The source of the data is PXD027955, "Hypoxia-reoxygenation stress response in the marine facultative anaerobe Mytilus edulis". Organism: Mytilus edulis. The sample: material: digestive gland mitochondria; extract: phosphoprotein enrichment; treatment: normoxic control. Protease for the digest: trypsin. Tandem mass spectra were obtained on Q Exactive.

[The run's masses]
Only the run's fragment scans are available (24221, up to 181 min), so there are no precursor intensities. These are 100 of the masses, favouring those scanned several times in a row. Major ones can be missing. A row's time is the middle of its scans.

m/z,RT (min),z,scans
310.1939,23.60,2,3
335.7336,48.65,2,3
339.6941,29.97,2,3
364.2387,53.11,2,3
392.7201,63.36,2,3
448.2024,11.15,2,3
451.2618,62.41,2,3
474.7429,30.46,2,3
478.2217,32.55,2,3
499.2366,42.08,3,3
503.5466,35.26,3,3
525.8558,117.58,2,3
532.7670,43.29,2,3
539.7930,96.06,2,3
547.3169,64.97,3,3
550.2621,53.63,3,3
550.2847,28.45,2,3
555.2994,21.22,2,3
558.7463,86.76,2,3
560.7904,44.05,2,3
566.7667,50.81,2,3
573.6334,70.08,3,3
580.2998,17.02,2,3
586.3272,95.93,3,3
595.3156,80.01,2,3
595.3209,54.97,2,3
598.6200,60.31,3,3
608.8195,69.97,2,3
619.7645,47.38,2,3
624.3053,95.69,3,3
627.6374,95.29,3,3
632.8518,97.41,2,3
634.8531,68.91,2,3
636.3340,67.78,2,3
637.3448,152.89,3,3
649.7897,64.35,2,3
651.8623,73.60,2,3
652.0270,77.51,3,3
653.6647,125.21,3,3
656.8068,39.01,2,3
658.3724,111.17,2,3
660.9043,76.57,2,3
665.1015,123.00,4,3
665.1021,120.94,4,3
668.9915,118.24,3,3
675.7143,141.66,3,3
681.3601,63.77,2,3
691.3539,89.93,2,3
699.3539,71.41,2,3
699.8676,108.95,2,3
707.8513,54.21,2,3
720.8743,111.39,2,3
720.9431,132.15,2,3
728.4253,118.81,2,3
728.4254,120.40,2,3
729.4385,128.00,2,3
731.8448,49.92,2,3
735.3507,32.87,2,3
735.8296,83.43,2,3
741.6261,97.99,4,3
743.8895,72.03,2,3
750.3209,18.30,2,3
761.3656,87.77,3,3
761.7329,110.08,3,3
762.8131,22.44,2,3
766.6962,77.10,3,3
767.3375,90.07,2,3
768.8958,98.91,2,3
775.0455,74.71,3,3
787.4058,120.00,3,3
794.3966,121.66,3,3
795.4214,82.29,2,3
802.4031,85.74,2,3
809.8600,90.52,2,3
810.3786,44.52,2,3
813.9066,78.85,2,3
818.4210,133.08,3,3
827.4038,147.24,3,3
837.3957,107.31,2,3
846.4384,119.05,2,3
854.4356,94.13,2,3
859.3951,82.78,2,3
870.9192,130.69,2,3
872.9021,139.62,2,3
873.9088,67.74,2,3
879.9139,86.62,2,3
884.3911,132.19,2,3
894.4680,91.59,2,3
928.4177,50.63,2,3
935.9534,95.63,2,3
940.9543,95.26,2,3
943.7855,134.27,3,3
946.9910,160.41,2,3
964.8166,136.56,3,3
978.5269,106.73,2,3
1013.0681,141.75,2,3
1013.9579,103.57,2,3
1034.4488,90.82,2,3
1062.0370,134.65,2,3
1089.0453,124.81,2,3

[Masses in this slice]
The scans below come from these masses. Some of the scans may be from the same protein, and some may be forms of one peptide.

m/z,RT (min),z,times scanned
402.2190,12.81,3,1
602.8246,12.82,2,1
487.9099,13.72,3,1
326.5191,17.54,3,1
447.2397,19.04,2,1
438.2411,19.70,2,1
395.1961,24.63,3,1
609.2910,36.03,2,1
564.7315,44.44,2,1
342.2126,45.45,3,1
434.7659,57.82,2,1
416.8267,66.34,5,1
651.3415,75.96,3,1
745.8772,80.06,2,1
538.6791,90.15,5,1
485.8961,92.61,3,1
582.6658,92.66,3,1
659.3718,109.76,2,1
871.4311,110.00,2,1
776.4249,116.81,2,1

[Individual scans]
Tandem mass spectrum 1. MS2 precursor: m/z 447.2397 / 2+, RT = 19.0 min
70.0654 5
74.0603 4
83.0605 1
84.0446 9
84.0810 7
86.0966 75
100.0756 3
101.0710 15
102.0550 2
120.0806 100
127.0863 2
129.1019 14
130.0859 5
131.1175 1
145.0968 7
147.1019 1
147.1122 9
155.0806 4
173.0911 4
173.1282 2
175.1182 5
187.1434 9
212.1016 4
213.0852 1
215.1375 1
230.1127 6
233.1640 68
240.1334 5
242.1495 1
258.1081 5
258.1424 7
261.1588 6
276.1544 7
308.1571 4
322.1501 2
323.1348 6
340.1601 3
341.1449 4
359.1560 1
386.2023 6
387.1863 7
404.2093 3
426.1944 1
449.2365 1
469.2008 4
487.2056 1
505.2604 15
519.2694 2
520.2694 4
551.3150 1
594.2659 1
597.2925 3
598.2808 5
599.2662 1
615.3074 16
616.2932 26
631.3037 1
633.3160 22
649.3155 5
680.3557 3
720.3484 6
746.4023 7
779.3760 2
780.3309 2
Peaks accounted for: Imm-T at 74.0603; Imm-E-H2O at 84.0446; Imm-K-NH3 at 84.0810; Imm-L/I at 86.0966; Imm-Q at 101.0710; Imm-E at 102.0550; Imm-F at 120.0806; y1-H2O at 129.1019; y1-NH3 at 130.0859; y1 at 147.1122; QT-H2O internal at 212.1016; QT internal at 230.1127; a2 at 233.1640; IQ internal at 242.1495; QE internal at 258.1081; y2-H2O at 258.1424; b2 at 261.1588; y2 at 276.1544; y5-H2O++ at 308.1571; TQE-H2O internal at 341.1449; TQE internal at 359.1560; y3-H2O at 386.2023; y3-NH3 at 387.1863; y3 at 404.2093; y4 at 505.2604; y5-H2O at 615.3074; y5-NH3 at 616.2932; y5 at 633.3160; y6 at 746.4023
ID: FIQTQEK 0.99
From: Phosphatidylinositol transfer protein N-terminal domain-containing protein (MEDL_17288, A0A8S3R4W8)

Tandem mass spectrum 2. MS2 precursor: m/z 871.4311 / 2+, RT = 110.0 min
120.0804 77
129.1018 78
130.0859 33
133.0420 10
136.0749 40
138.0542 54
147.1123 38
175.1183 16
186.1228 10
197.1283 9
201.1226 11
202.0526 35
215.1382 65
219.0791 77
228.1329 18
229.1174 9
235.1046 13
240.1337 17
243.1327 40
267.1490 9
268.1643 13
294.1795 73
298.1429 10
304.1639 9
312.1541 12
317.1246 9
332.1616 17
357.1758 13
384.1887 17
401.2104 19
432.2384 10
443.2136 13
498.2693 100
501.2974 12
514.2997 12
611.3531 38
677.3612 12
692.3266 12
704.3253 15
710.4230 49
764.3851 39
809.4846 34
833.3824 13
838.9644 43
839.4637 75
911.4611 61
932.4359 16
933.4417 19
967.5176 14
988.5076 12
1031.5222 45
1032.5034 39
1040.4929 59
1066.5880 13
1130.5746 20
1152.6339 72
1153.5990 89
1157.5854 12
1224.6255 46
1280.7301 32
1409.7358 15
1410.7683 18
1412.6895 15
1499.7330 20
Peaks accounted for: Imm-F at 120.0804; Imm-Y at 136.0749; y1 at 175.1183; a2 at 215.1382; b2 at 243.1327; y2 at 304.1639; b3-H2O at 312.1541; y3-NH3 at 384.1887; y3 at 401.2104; y4 at 514.2997; y5 at 677.3612; y6 at 764.3851; y7 at 911.4611; y8 at 1040.4929; y9 at 1153.5990; y10 at 1224.6255; y12 at 1412.6895; y13 at 1499.7330
ID: EISSTALEFSYLPER 0.99
From: FLNA (MEDL_63520, A0A8S3VDG6)
Looks chimeric with: AM(+15.99)IEKDEVVVIGFFK, charge 2, m/z 870.97; its peaks: y1 at 147.1123; b2 at 219.0791; y2 at 294.1795; b3 at 332.1616; y4 at 498.2693; y5 at 611.3531; b6 at 704.3253; y6 at 710.4230; y7 at 809.4846; b8 at 932.4359; b10 at 1130.5746; y10 at 1152.6339

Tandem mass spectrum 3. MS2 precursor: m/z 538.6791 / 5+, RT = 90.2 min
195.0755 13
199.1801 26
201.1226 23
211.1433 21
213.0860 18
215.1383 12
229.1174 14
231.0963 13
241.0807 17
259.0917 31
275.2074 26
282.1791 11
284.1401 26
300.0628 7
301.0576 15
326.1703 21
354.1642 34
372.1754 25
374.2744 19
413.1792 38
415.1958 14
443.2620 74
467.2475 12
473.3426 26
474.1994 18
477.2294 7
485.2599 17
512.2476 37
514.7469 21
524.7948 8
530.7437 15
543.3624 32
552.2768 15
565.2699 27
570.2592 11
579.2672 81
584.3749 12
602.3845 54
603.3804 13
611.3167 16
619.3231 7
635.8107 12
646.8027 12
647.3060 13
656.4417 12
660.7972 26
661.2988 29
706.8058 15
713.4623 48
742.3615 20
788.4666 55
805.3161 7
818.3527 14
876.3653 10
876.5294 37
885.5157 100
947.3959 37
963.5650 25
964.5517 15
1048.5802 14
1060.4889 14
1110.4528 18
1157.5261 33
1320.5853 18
Peaks accounted for: a2 at 231.0963; b2-H2O at 241.0807; b2 at 259.0917; y2 at 275.2074; PIA internal at 282.1791; b3-H2O at 354.1642; b3 at 372.1754; y3 at 374.2744; PWE internal at 413.1792; WEV internal at 415.1958; y7++ at 443.2620; b4-H2O at 467.2475; y4 at 473.3426; b4 at 485.2599; PWEV internal at 512.2476; y8++ at 524.7948; y5-H2O at 584.3749; y5 at 602.3845; PWEVV internal at 611.3167; y6 at 788.4666; y7 at 885.5157; y8 at 1048.5802
ID: EEIIPIAAHHDQTGEYPWEVVKK 0.90
From: Medium-chain specific acyl-CoA dehydrogenase, mitochondrial (MEDL_58753, A0A8S3UN61)

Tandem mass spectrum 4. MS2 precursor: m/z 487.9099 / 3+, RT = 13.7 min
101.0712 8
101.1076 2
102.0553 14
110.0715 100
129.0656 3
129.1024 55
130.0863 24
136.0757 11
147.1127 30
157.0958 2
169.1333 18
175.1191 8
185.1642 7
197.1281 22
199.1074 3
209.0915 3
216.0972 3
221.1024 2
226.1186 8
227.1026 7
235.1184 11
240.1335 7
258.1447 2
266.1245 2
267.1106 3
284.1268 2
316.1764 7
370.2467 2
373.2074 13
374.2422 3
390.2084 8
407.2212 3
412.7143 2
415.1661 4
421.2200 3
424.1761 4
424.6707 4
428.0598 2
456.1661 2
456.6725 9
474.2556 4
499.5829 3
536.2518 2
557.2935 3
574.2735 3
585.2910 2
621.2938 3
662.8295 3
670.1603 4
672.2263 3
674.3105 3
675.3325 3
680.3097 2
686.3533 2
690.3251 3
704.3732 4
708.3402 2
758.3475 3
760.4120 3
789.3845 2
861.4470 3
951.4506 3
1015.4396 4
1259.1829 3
Peaks accounted for: Imm-Q at 101.0712; Imm-K at 101.1076; Imm-E at 102.0553; Imm-H at 110.0715; y1-H2O at 129.1024; y1-NH3 at 130.0863; y1 at 147.1127; PV-CO internal at 169.1333; PV internal at 197.1281; TP internal at 199.1074; PE-H2O internal at 209.0915; PE internal at 227.1026; b2 at 235.1184; y2-H2O at 258.1447; QH internal at 266.1245; b3-H2O at 316.1764; y3 at 373.2074; b7++ at 421.2200; y4 at 474.2556; b9-H2O++ at 536.2518; y5-CH4SO at 557.2935; y5 at 621.2938; y11++ at 662.8295; b6-H2O at 686.3533; b6 at 704.3732; y6 at 758.3475; y8-CH4SO at 951.4506; y8 at 1015.4396
ID: HPVIEQHM(+15.99)TPEK 0.99
From: ELMO1 (MEDL_18396, A0A8S3R6S7)

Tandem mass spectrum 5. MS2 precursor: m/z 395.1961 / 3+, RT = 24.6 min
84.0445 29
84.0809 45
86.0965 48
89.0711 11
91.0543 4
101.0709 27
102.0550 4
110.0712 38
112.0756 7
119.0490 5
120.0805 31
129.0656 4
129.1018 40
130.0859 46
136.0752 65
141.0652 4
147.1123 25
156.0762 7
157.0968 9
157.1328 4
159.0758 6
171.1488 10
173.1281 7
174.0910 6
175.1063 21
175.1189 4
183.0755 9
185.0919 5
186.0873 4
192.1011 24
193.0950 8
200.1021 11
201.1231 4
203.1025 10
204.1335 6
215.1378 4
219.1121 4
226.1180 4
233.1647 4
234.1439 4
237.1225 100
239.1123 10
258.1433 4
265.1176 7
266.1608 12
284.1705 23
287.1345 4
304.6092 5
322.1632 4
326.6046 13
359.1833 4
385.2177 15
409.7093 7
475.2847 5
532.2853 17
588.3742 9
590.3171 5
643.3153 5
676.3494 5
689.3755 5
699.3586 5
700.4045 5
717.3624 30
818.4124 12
Peaks accounted for: Imm-Q-NH3 at 84.0445; Imm-K-NH3 at 84.0809; Imm-Q at 101.0709; Imm-H at 110.0712; Imm-F at 120.0805; y1-H2O at 129.1018; y1-NH3 at 130.0859; Imm-Y at 136.0752; TG-H2O internal at 141.0652; y1 at 147.1123; TG internal at 159.0758; TT-CO internal at 175.1063; TT-H2O internal at 185.0919; GQ internal at 186.0873; TT internal at 203.1025; a2 at 237.1225; TH internal at 239.1123; b2 at 265.1176; y2-H2O at 266.1608; y2 at 284.1705; TGQ internal at 287.1345; y5-NH3++ at 322.1632; y6++ at 359.1833; y3 at 385.2177; y7++ at 409.7093; y4 at 532.2853; y5-NH3 at 643.3153; y6-H2O at 699.3586; y6 at 717.3624; y7 at 818.4124
ID: TYTTGQFTHK 0.99
From: Phosphatidylinositol transfer protein N-terminal domain-containing protein (MEDL_17288, A0A8S3R4W8)

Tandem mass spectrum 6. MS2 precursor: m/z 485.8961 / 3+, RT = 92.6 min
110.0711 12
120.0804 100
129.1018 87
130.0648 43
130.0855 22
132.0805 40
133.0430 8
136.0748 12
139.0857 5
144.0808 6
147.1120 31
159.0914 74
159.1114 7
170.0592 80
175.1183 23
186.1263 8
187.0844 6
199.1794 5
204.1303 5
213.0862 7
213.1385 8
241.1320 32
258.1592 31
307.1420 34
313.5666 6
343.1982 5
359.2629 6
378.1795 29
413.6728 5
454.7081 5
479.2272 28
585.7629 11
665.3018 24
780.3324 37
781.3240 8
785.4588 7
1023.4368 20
Peaks accounted for: Imm-F at 120.0804; y1-H2O at 129.1018; y1-NH3 at 130.0855; Imm-C(cam) at 133.0430; y1 at 147.1120; Imm-W at 159.0914; a2 at 258.1592; y2 at 307.1420; y3 at 378.1795; y4 at 479.2272; y9++ at 585.7629; y5 at 665.3018; y6 at 780.3324; y8 at 1023.4368
ID: WVFDKDWTAC(+57.02)K 0.99
From: Reverse transcriptase domain-containing protein (MEDL_15001, A0A8S3QXJ2)

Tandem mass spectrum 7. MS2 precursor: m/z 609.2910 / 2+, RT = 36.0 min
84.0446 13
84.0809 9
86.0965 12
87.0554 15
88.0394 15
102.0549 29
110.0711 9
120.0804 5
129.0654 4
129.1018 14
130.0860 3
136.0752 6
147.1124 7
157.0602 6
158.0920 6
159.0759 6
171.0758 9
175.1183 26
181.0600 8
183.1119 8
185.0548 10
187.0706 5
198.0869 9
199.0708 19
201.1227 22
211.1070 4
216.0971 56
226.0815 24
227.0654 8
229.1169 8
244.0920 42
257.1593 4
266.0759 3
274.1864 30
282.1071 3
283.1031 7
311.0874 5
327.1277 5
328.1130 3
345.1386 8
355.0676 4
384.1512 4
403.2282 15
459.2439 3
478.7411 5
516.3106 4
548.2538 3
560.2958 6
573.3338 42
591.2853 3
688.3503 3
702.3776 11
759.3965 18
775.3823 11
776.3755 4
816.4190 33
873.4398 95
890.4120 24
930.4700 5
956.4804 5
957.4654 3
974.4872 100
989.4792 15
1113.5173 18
Peaks accounted for: Imm-E-H2O at 84.0446; Imm-L/I at 86.0965; a1 at 87.0554; Imm-E at 102.0549; y1-NH3 at 158.0920; TG internal at 159.0759; y1 at 175.1183; GE internal at 187.0706; EV-CO internal at 201.1227; EV-H2O internal at 211.1070; a2 at 216.0971; b2-H2O at 226.0815; b2-NH3 at 227.0654; EV internal at 229.1169; b2 at 244.0920; y2-NH3 at 257.1593; y2 at 274.1864; b3-H2O at 327.1277; b3-NH3 at 328.1130; b3 at 345.1386; b4-H2O at 384.1512; y3 at 403.2282; y10-H2O++ at 478.7411; y4 at 516.3106; y5 at 573.3338; y6 at 702.3776; y7 at 759.3965; y8 at 816.4190; y9 at 873.4398; y10-H2O at 956.4804; y10-NH3 at 957.4654; y10 at 974.4872
ID: NETGGGEGIEVR 0.99
From: Phosphatidylinositol transfer protein N-terminal domain-containing protein (MEDL_17288, A0A8S3R4W8)

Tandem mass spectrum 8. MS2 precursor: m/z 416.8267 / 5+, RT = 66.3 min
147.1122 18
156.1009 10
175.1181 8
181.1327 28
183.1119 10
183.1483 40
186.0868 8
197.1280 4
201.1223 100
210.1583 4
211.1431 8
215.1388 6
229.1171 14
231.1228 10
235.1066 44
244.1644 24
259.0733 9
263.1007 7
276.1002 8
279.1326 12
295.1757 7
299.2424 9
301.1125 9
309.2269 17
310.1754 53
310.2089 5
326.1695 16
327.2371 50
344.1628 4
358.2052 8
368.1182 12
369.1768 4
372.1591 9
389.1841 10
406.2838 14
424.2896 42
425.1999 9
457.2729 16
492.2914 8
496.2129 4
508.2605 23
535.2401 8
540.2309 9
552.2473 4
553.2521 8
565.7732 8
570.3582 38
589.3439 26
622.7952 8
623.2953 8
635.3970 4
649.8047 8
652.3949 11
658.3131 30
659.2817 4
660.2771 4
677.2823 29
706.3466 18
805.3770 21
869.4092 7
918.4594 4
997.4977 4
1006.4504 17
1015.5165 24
Peaks accounted for: y1 at 147.1122; AN internal at 186.0868; VP internal at 197.1280; ID-CO internal at 201.1223; b2-H2O at 210.1583; b2-NH3 at 211.1431; ID internal at 229.1171; a3 at 299.2424; AND internal at 301.1125; b3-H2O at 309.2269; y2 at 310.1754; b3-NH3 at 310.2089; PID internal at 326.1695; b3 at 327.2371; HDD internal at 368.1182; b4-H2O at 406.2838; b4 at 424.2896; y3 at 425.1999; KHDD internal at 496.2129; y8++ at 508.2605; y4 at 540.2309; y9++ at 565.7732; y10++ at 622.7952; y10++ 13C at 623.2953; y11-NH3++ at 649.8047; b6 at 652.3949; y11++ at 658.3131; y5-H2O at 659.2817; y5 at 677.2823; y12-NH3++ at 706.3466; y6 at 805.3770; y7 at 918.4594; y8-H2O at 997.4977; y8 at 1015.5165
ID: KVVPIDIANDPIKHDDYK 0.99
From: Phosphatidylinositol transfer protein N-terminal domain-containing protein (MEDL_17288, A0A8S3R4W8)

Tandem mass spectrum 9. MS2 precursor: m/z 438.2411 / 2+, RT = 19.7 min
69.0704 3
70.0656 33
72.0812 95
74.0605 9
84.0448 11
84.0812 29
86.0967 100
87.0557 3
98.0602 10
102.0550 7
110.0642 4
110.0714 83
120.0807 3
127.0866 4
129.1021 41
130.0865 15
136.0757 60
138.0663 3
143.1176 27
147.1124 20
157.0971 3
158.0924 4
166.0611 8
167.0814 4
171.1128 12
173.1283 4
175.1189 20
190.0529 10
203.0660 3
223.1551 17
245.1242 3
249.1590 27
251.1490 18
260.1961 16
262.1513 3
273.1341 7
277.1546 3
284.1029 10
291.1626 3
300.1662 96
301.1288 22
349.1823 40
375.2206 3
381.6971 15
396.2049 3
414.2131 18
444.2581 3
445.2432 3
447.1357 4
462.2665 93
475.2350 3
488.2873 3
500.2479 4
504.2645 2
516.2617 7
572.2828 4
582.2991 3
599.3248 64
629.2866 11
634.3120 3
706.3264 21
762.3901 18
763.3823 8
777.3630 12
Peaks accounted for: Imm-L/I at 86.0967; Imm-H at 110.0714; Imm-Y at 136.0757; y1-NH3 at 158.0924; y1 at 175.1189; HL-CO internal at 223.1551; y2-NH3 at 245.1242; a2 at 249.1590; HL internal at 251.1490; y2 at 262.1513; YH-CO internal at 273.1341; b2 at 277.1546; y5-H2O++ at 291.1626; y5++ at 300.1662; YH internal at 301.1288; y3 at 349.1823; y6++ at 381.6971; b3-H2O at 396.2049; b3 at 414.2131; y4-H2O at 444.2581; y4-NH3 at 445.2432; y4 at 462.2665; y5-NH3 at 582.2991; y5 at 599.3248; y6 at 762.3901
ID: IYHLSSR 0.99
From: Phosphatidylinositol transfer protein N-terminal domain-containing protein (MEDL_17288, A0A8S3R4W8)
Looks chimeric with: VASDEDLK, charge 2, m/z 438.72; its peaks: y1 at 147.1124; b2 at 171.1128; y2 at 260.1961; y3 at 375.2206; y4 at 504.2645; y6 at 706.3264; y7 at 777.3630

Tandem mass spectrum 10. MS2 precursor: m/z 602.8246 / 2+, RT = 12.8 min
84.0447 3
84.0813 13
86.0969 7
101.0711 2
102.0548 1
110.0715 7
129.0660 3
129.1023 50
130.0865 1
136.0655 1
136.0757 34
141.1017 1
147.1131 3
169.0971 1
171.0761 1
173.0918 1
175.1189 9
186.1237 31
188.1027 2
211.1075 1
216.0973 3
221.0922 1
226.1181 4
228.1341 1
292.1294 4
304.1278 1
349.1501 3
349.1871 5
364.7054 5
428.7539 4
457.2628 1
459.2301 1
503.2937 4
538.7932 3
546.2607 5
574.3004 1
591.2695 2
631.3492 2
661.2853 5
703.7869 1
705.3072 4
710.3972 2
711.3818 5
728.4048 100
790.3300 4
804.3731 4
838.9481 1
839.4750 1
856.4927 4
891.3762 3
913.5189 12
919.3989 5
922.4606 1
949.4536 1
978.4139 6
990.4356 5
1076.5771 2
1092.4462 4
Peaks accounted for: Imm-Q-NH3 at 84.0447; Imm-K-NH3 at 84.0813; a2 at 101.0711; b2 at 129.0660; Imm-Y at 136.0757; y1 at 175.1189; GK internal at 186.1237; YG internal at 221.0922; PQ internal at 226.1181; b3 at 292.1294; b4 at 349.1501; YGK internal at 349.1871; y7++ at 364.7054; y8++ at 428.7539; y9++ at 457.2628; b5-H2O at 459.2301; y5 at 503.2937; y10++ at 538.7932; b6 at 574.3004; y6 at 631.3492; y7-H2O at 710.3972; y7-NH3 at 711.3818; y7 at 728.4048; y8-NH3 at 839.4750; y8 at 856.4927; y9 at 913.5189; y10 at 1076.5771
ID: GAYGKPQGTVAR 0.99
From: RP-L10e (MEDL_14295, A0A8S3QUV2)

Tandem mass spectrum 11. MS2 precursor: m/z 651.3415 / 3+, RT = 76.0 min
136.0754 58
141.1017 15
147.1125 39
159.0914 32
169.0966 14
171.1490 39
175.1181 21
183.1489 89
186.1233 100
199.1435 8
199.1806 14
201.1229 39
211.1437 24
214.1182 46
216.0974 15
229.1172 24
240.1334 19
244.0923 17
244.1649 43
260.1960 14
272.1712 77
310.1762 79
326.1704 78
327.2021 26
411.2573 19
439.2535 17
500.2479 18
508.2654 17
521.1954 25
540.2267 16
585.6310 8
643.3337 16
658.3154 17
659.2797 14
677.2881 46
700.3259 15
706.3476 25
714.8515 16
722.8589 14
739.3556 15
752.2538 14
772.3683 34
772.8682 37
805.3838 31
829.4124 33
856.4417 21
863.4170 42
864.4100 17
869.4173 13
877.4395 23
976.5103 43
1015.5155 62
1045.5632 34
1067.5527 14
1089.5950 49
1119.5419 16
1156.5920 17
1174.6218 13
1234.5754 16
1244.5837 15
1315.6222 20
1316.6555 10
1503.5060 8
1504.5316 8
Relative to scan 8, the neutral mass is about 128.09 Da lighter. Recurring here: that scan's y1, y2, y4, y5, y6, y8, y8++ and y11++. Moved by the same mass: that scan's b3 to 199.1435 (b2 here).
Peaks accounted for: Imm-Y at 136.0754; y1 at 147.1125; a2 at 171.1490; b2 at 199.1435; y2 at 310.1762; PID internal at 326.1704; PIDI internal at 439.2535; y8++ at 508.2654; y4 at 540.2267; y11++ at 658.3154; y5-H2O at 659.2797; y5 at 677.2881; y12-NH3++ at 706.3476; y12++ at 714.8515; y13++ at 772.3683; y13++ 13C at 772.8682; y6 at 805.3838; y15++ at 877.4395; y8 at 1015.5155; y10 at 1244.5837; y11 at 1315.6222
ID: VVPIDIANDPIKHDDYK 0.99
From: Phosphatidylinositol transfer protein N-terminal domain-containing protein (MEDL_17288, A0A8S3R4W8)
Looks chimeric with: NVLLNDQYVPK, charge 2, m/z 651.86; its peaks: b2 at 214.1182; y2 at 244.1649; b3 at 327.2021; y7 at 863.4170; y8 at 976.5103; y9 at 1089.5950; b10 at 1156.5920

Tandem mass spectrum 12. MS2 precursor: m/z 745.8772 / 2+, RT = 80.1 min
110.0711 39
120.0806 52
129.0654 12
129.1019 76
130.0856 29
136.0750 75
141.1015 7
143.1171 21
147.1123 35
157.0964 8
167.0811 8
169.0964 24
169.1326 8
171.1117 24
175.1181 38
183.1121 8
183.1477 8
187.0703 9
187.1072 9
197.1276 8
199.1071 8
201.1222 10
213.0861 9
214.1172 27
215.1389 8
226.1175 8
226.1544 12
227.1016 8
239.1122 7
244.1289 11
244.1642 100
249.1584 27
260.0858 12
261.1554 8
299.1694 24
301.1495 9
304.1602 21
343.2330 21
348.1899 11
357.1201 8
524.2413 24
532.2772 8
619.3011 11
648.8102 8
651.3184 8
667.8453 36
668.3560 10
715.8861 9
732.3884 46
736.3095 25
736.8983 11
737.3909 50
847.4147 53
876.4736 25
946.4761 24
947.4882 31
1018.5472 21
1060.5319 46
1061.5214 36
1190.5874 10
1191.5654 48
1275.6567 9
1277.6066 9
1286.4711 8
Peaks accounted for: Imm-F at 120.0806; y1-H2O at 129.1019; y1-NH3 at 130.0856; y1 at 147.1123; b3 at 214.1172; GVS-H2O internal at 226.1175; y2-H2O at 226.1544; GVS internal at 244.1289; y2 at 244.1642; SGD internal at 260.0858; b4 at 301.1495; y3 at 343.2330; SLF internal at 348.1899; y8 at 876.4736; y10 at 1018.5472; y12 at 1190.5874; y13 at 1277.6066
ID: GGVSGDAAGESLFVPK 0.90
From: Fructose-bisphosphate aldolase (MEDL_48530, A0A8S3TR72)
Looks chimeric with: VAQMNVDLSVEER, charge 2, m/z 745.37; its peaks: b2 at 171.1117; y1 at 175.1181; b3 at 299.1694; y2 at 304.1602; y5 at 619.3011; y6 at 732.3884; y7 at 847.4147; y8 at 946.4761; y10 at 1191.5654

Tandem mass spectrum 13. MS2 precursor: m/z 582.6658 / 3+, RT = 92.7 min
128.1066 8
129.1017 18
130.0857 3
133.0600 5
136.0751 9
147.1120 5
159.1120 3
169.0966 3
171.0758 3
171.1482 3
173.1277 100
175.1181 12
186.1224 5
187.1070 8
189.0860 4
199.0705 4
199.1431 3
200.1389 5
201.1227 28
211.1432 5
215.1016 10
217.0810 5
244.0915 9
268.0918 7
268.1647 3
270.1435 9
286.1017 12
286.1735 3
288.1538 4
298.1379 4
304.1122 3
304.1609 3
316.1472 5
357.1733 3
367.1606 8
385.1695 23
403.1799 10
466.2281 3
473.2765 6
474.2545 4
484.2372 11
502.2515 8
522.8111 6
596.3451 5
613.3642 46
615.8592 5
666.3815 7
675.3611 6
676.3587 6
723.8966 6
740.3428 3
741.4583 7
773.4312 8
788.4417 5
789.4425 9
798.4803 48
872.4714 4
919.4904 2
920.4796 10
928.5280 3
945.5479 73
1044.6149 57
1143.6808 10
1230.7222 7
Peaks accounted for: SV-CO internal at 159.1120; SV-H2O internal at 169.0966; TS-H2O internal at 171.0758; VV-CO internal at 171.1482; a2 at 173.1277; y1 at 175.1181; GK internal at 186.1224; SV internal at 187.1070; TS internal at 189.0860; DT-H2O internal at 199.0705; VV internal at 199.1431; b2 at 201.1227; PL internal at 211.1432; VD internal at 215.1016; DT internal at 217.0810; SVV-H2O internal at 268.1647; TSV-H2O internal at 270.1435; DTS-H2O internal at 286.1017; SVV internal at 286.1735; TSV internal at 288.1538; VDT-H2O internal at 298.1379; DTS internal at 304.1122; y2 at 304.1609; VDT internal at 316.1472; VDTS internal at 403.1799; y8++ at 473.2765; y9++ at 522.8111; y5 at 613.3642; y11++ at 615.8592; y12++ at 666.3815; y13++ at 723.8966; y6 at 741.4583; y14++ at 773.4312; y7 at 798.4803; y8-NH3 at 928.5280; y8 at 945.5479; y9 at 1044.6149; y10 at 1143.6808; y11 at 1230.7222
ID: TVVDTSVVFGKPLVER 0.99
From: PLIN2 (MEDL_52588, A0A8S3UGE5)

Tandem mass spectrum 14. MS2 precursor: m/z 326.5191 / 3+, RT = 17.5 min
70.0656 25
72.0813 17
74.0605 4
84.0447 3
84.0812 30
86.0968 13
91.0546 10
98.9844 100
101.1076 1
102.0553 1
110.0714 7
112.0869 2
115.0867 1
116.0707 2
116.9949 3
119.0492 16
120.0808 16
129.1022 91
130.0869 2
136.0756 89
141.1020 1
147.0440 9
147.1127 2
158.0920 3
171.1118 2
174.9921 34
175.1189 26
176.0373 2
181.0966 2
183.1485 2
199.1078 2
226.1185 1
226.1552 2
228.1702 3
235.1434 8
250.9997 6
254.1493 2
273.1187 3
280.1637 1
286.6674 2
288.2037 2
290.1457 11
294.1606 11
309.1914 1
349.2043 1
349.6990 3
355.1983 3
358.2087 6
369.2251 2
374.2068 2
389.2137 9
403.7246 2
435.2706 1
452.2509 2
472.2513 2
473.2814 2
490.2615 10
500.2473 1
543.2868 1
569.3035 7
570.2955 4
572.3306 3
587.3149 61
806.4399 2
Peaks accounted for: Imm-P at 70.0656; Imm-V at 72.0813; Imm-T at 74.0605; Imm-K-NH3 at 84.0812; Imm-K at 101.1076; Imm-R-NH3 at 112.0869; Imm-Y at 136.0756; y1-NH3 at 158.0920; PT-CO internal at 171.1118; y1 at 175.1189; PT-H2O internal at 181.0966; PT internal at 199.1078; KP internal at 226.1552; VK internal at 228.1702; a2 at 235.1434; y2-NH3 at 273.1187; y2 at 290.1457; y5++ at 294.1606; y6-H2O++ at 349.2043; y6-NH3++ at 349.6990; y6++ at 358.2087; b3-NH3 at 374.2068; y3 at 389.2137; y4-H2O at 472.2513; y4 at 490.2615; y5-H2O at 569.3035; y5 at 587.3149
ID: YVKPTVDR 0.99
From: PLIN2 (MEDL_52588, A0A8S3UGE5)

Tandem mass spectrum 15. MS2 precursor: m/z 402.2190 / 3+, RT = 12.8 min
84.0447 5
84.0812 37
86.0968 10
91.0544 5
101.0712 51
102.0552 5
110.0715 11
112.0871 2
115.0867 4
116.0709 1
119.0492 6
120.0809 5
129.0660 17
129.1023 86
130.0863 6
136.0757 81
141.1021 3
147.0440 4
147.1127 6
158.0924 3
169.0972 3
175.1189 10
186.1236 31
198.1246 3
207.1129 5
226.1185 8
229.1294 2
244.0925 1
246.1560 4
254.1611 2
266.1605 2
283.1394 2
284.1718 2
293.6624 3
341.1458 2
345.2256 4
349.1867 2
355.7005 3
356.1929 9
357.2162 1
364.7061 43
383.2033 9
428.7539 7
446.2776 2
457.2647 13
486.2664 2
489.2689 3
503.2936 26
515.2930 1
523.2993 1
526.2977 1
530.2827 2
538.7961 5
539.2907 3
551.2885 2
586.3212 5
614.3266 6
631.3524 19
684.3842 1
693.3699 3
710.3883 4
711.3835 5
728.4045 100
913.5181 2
The same neutral mass as scan 10, in a different charge state and at about the same time. The peaks in common include that scan's y5, y6, y7, y7++, y8++, y9, y9++ and y10++.
Peaks accounted for: Imm-Q-NH3 at 84.0447; Imm-K-NH3 at 84.0812; a2 at 101.0712; Imm-R-NH3 at 112.0871; b2 at 129.0660; Imm-Y at 136.0757; y1-NH3 at 158.0924; y1 at 175.1189; GK internal at 186.1236; PQ-CO internal at 198.1246; PQ internal at 226.1185; y2-NH3 at 229.1294; y2 at 246.1560; PQG internal at 283.1394; y3 at 345.2256; YGK internal at 349.1867; y7-H2O++ at 355.7005; y7-NH3++ at 356.1929; y7++ at 364.7061; y8++ at 428.7539; y9++ at 457.2647; y5-NH3 at 486.2664; y5 at 503.2936; y10-NH3++ at 530.2827; y10++ at 538.7961; y6-NH3 at 614.3266; y6 at 631.3524; y7-H2O at 710.3883; y7-NH3 at 711.3835; y7 at 728.4045; y9 at 913.5181
ID: GAYGKPQGTVAR 0.99
From: RP-L10e (MEDL_14295, A0A8S3QUV2)

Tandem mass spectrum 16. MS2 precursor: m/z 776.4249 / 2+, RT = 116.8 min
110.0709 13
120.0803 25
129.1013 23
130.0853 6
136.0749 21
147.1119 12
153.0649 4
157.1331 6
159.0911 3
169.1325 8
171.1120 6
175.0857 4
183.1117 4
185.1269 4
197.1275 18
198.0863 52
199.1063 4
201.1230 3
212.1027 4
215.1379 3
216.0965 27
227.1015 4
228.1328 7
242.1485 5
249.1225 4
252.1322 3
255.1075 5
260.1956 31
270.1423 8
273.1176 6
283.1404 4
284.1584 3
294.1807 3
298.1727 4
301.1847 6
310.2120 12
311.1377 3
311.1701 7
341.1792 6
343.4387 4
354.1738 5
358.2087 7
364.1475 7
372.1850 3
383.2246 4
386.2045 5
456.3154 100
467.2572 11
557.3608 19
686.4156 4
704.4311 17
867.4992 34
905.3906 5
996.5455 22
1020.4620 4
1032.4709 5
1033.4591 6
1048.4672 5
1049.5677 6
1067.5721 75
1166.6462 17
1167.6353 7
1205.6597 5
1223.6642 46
Peaks accounted for: Imm-F at 120.0803; y1-H2O at 129.1013; y1-NH3 at 130.0853; Imm-Y at 136.0749; y1 at 147.1119; AL-CO internal at 157.1331; PV-CO internal at 169.1325; LG internal at 171.1120; AL internal at 185.1269; PV internal at 197.1275; b3-H2O at 198.0863; TP internal at 199.1063; b3 at 216.0965; GVA internal at 228.1328; ALG internal at 242.1485; FT internal at 249.1225; y2 at 260.1956; YF-CO internal at 283.1404; TPV internal at 298.1727; PVL internal at 310.2120; YF internal at 311.1377; b4-H2O at 311.1701; a5 at 358.2087; AEY internal at 364.1475; b5 at 386.2045; y4 at 456.3154; b6-H2O at 467.2572; y5 at 557.3608; y6-H2O at 686.4156; y6 at 704.4311; y7 at 867.4992; y8 at 996.5455; y9-H2O at 1049.5677; y9 at 1067.5721; y10 at 1166.6462; y11-H2O at 1205.6597; y11 at 1223.6642
ID: GSALGVAEYFTPVLK 0.99
From: Ubiquitin-like-conjugating enzyme ATG3 (MEDL_6550, A0A8S3Q4G9)

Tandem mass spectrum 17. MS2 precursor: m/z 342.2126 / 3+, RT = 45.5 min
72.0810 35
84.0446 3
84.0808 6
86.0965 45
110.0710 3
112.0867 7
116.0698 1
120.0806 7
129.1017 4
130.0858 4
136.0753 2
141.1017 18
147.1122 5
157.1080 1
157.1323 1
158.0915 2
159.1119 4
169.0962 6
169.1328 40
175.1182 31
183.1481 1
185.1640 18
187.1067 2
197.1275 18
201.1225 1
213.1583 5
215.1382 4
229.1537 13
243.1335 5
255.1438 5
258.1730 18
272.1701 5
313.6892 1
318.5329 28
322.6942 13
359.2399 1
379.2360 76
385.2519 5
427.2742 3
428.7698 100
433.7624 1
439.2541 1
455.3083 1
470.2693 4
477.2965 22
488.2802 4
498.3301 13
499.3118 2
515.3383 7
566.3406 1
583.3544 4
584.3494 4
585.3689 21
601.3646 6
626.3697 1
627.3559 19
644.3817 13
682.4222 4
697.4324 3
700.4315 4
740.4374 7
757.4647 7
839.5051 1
Peaks accounted for: Imm-V at 72.0810; Imm-E-H2O at 84.0446; Imm-L/I at 86.0965; Imm-R-NH3 at 112.0867; a2 at 141.1017; y1-H2O at 157.1080; y1-NH3 at 158.0915; b2 at 169.0962; PV-CO internal at 169.1328; y1 at 175.1182; VI-CO internal at 185.1640; PV internal at 197.1275; VI internal at 213.1583; IE-CO internal at 215.1382; IE internal at 243.1335; y4++ at 258.1730; y5-H2O++ at 313.6892; y8+++ at 318.5329; y5++ at 322.6942; y6++ at 379.2360; y3-NH3 at 427.2742; y7++ at 428.7698; PVIE internal at 439.2541; EALR internal at 470.2693; y8++ at 477.2965; y4 at 515.3383; y5-H2O at 626.3697; y5-NH3 at 627.3559; y5 at 644.3817; y6-NH3 at 740.4374; y6 at 757.4647; y7-NH3 at 839.5051
ID: APVIEALRR 0.99
From: RP-L10e (MEDL_14295, A0A8S3QUV2)

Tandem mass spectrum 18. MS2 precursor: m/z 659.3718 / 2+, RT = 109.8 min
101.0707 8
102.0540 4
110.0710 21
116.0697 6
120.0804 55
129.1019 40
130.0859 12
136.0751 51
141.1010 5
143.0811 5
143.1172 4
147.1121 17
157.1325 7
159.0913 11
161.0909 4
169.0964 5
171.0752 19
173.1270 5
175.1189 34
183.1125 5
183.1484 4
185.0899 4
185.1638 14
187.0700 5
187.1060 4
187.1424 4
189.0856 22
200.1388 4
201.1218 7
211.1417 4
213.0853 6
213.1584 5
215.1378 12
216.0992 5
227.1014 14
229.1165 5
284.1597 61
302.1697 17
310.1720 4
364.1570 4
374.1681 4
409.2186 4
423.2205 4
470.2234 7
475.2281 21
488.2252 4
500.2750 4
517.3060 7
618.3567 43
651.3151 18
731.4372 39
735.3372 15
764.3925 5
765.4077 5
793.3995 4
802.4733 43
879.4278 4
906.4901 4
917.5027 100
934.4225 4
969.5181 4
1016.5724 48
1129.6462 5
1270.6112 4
Peaks accounted for: Imm-Q at 101.0707; a2 at 161.0909; b2-H2O at 171.0752; y1 at 175.1189; LV-CO internal at 185.1638; DA internal at 187.0700; TL-CO internal at 187.1424; b2 at 189.0856; LV internal at 213.1584; TL internal at 215.1378; b3-H2O at 284.1597; b3 at 302.1697; y4-NH3 at 500.2750; y4 at 517.3060; y5 at 618.3567; y6 at 731.4372; y7 at 802.4733; y8 at 917.5027; y9 at 1016.5724; y10 at 1129.6462
ID: STLVDAITTLQR 0.99
From: C1QL (MEDL_46142, A0A8S3TIN2)

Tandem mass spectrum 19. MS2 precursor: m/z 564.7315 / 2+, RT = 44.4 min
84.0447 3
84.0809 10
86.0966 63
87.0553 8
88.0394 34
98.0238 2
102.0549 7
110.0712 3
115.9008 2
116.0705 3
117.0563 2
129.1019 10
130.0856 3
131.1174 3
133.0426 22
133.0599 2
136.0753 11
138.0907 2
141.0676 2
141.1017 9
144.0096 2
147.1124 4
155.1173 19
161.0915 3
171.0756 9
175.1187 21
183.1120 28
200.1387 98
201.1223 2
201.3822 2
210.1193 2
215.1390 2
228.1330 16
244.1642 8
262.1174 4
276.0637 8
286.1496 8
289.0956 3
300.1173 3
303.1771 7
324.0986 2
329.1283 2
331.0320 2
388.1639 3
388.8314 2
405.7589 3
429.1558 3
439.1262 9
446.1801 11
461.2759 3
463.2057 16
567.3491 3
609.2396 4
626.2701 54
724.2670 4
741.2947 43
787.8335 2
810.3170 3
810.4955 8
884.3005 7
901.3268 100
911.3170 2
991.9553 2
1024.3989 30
Peaks accounted for: Imm-Q-NH3 at 84.0447; Imm-L/I at 86.0966; a1 at 87.0553; Imm-D at 88.0394; Imm-C(cam) at 133.0426; Imm-Y at 136.0753; y1 at 175.1187; a2 at 200.1387; b2 at 228.1330; C(+57.02)D internal at 276.0637; y2-NH3 at 286.1496; C(+57.02)Q internal at 289.0956; y2 at 303.1771; YC(+57.02) internal at 324.0986; b3 at 388.1639; C(+57.02)DY internal at 439.1262; y3-NH3 at 446.1801; y3 at 463.2057; y4-NH3 at 609.2396; y4 at 626.2701; y5-NH3 at 724.2670; y5 at 741.2947; y6-NH3 at 884.3005; y6 at 901.3268
ID: NLC(+57.02)DYC(+57.02)QR 0.99
From: Reverse transcriptase domain-containing protein (MEDL_15001, A0A8S3QXJ2)

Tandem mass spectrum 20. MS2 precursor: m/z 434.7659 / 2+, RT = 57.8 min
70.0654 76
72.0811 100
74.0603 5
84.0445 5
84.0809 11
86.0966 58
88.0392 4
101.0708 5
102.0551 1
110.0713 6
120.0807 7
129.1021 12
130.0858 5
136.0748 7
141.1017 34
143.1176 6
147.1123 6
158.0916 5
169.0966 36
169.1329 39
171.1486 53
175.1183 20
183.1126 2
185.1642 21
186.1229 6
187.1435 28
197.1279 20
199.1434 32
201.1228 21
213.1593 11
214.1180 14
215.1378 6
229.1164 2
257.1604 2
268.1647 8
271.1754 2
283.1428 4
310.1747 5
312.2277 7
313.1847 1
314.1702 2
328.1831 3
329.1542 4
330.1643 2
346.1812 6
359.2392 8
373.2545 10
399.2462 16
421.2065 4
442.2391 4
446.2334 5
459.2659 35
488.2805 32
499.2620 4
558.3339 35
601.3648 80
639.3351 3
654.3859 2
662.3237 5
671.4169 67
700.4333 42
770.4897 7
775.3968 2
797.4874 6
Compared with scan 17, the neutral mass is about 156.10 Da lighter. The peaks in common include that scan's b2 and y1. Shifted by that mass, divided by the ion's charge: that scan's y4 to 359.2392 (y3 here), y5 to 488.2805 (y4 here), y6 to 601.3648 (y5 here), y8++ to 399.2462 (y7++ here).
Peaks accounted for: Imm-P at 70.0654; Imm-V at 72.0811; Imm-E-H2O at 84.0445; Imm-L/I at 86.0966; Imm-E at 102.0551; a2 at 141.1017; y1-NH3 at 158.0916; b2 at 169.0966; PV-CO internal at 169.1329; y1 at 175.1183; VI-CO internal at 185.1642; PV internal at 197.1279; VI internal at 213.1593; b3 at 268.1647; y2-NH3 at 271.1754; IEA internal at 314.1702; y3 at 359.2392; y7++ at 399.2462; y4 at 488.2805; y5 at 601.3648; y6 at 700.4333; y7 at 797.4874
ID: APVIEALR 0.99
From: RP-L10e (MEDL_14295, A0A8S3QUV2)

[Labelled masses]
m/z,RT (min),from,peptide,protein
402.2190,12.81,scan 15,GAYGKPQGTVAR,RP-L10e (A0A8S3QUV2)
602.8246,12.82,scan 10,GAYGKPQGTVAR,RP-L10e (A0A8S3QUV2)
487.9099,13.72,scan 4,HPVIEQHM(+15.99)TPEK,ELMO1 (A0A8S3R6S7)
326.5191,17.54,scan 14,YVKPTVDR,PLIN2 (A0A8S3UGE5)
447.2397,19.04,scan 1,FIQTQEK,Phosphatidylinositol transfer protein N-terminal domain-containing protein (A0A8S3R4W8)
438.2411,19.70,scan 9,IYHLSSR,Phosphatidylinositol transfer protein N-terminal domain-containing protein (A0A8S3R4W8)
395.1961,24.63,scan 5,TYTTGQFTHK,Phosphatidylinositol transfer protein N-terminal domain-containing protein (A0A8S3R4W8)
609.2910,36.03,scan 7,NETGGGEGIEVR,Phosphatidylinositol transfer protein N-terminal domain-containing protein (A0A8S3R4W8)
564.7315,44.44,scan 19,NLC(+57.02)DYC(+57.02)QR,Reverse transcriptase domain-containing protein (A0A8S3QXJ2)
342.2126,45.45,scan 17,APVIEALRR,RP-L10e (A0A8S3QUV2)
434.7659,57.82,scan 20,APVIEALR,RP-L10e (A0A8S3QUV2)
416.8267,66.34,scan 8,KVVPIDIANDPIKHDDYK,Phosphatidylinositol transfer protein N-terminal domain-containing protein (A0A8S3R4W8)
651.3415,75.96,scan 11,VVPIDIANDPIKHDDYK,Phosphatidylinositol transfer protein N-terminal domain-containing protein (A0A8S3R4W8)
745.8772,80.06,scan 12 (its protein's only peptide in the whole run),GGVSGDAAGESLFVPK,Fructose-bisphosphate aldolase (A0A8S3TR72) (rests on one peptide)
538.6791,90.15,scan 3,EEIIPIAAHHDQTGEYPWEVVKK,"Medium-chain specific acyl-CoA dehydrogenase, mitochondrial (A0A8S3UN61)"
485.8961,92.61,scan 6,WVFDKDWTAC(+57.02)K,Reverse transcriptase domain-containing protein (A0A8S3QXJ2)
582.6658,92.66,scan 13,TVVDTSVVFGKPLVER,PLIN2 (A0A8S3UGE5)
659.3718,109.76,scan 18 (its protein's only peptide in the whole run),STLVDAITTLQR,C1QL (A0A8S3TIN2) (rests on one peptide)
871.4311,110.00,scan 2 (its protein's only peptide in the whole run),EISSTALEFSYLPER,FLNA (A0A8S3VDG6) (rests on one peptide)
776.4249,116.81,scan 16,GSALGVAEYFTPVLK,Ubiquitin-like-conjugating enzyme ATG3 (A0A8S3Q4G9)

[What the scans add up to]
- Scans 1, 5, 7, 8, 9 and 11: 6 peptides of Phosphatidylinositol transfer protein N-terminal domain-containing protein (MEDL_17288, A0A8S3R4W8). These scans cover residues 36-47, 69-85, 156-173 and 225-231 of its 286 residues.
- Scans 6 and 19: 2 peptides of Reverse transcriptase domain-containing protein (MEDL_15001, A0A8S3QXJ2). These scans cover residues 724-734 and 825-832 of its 855 residues.
- Scans 10, 15, 17 and 20: 3 peptides of RP-L10e (MEDL_14295, A0A8S3QUV2). These scans cover residues 117-128 and 146-154 of its 213 residues.
- Scans 13 and 14: 2 peptides of PLIN2 (MEDL_52588, A0A8S3UGE5). These scans cover residues 8-23 and 68-75 of its 388 residues.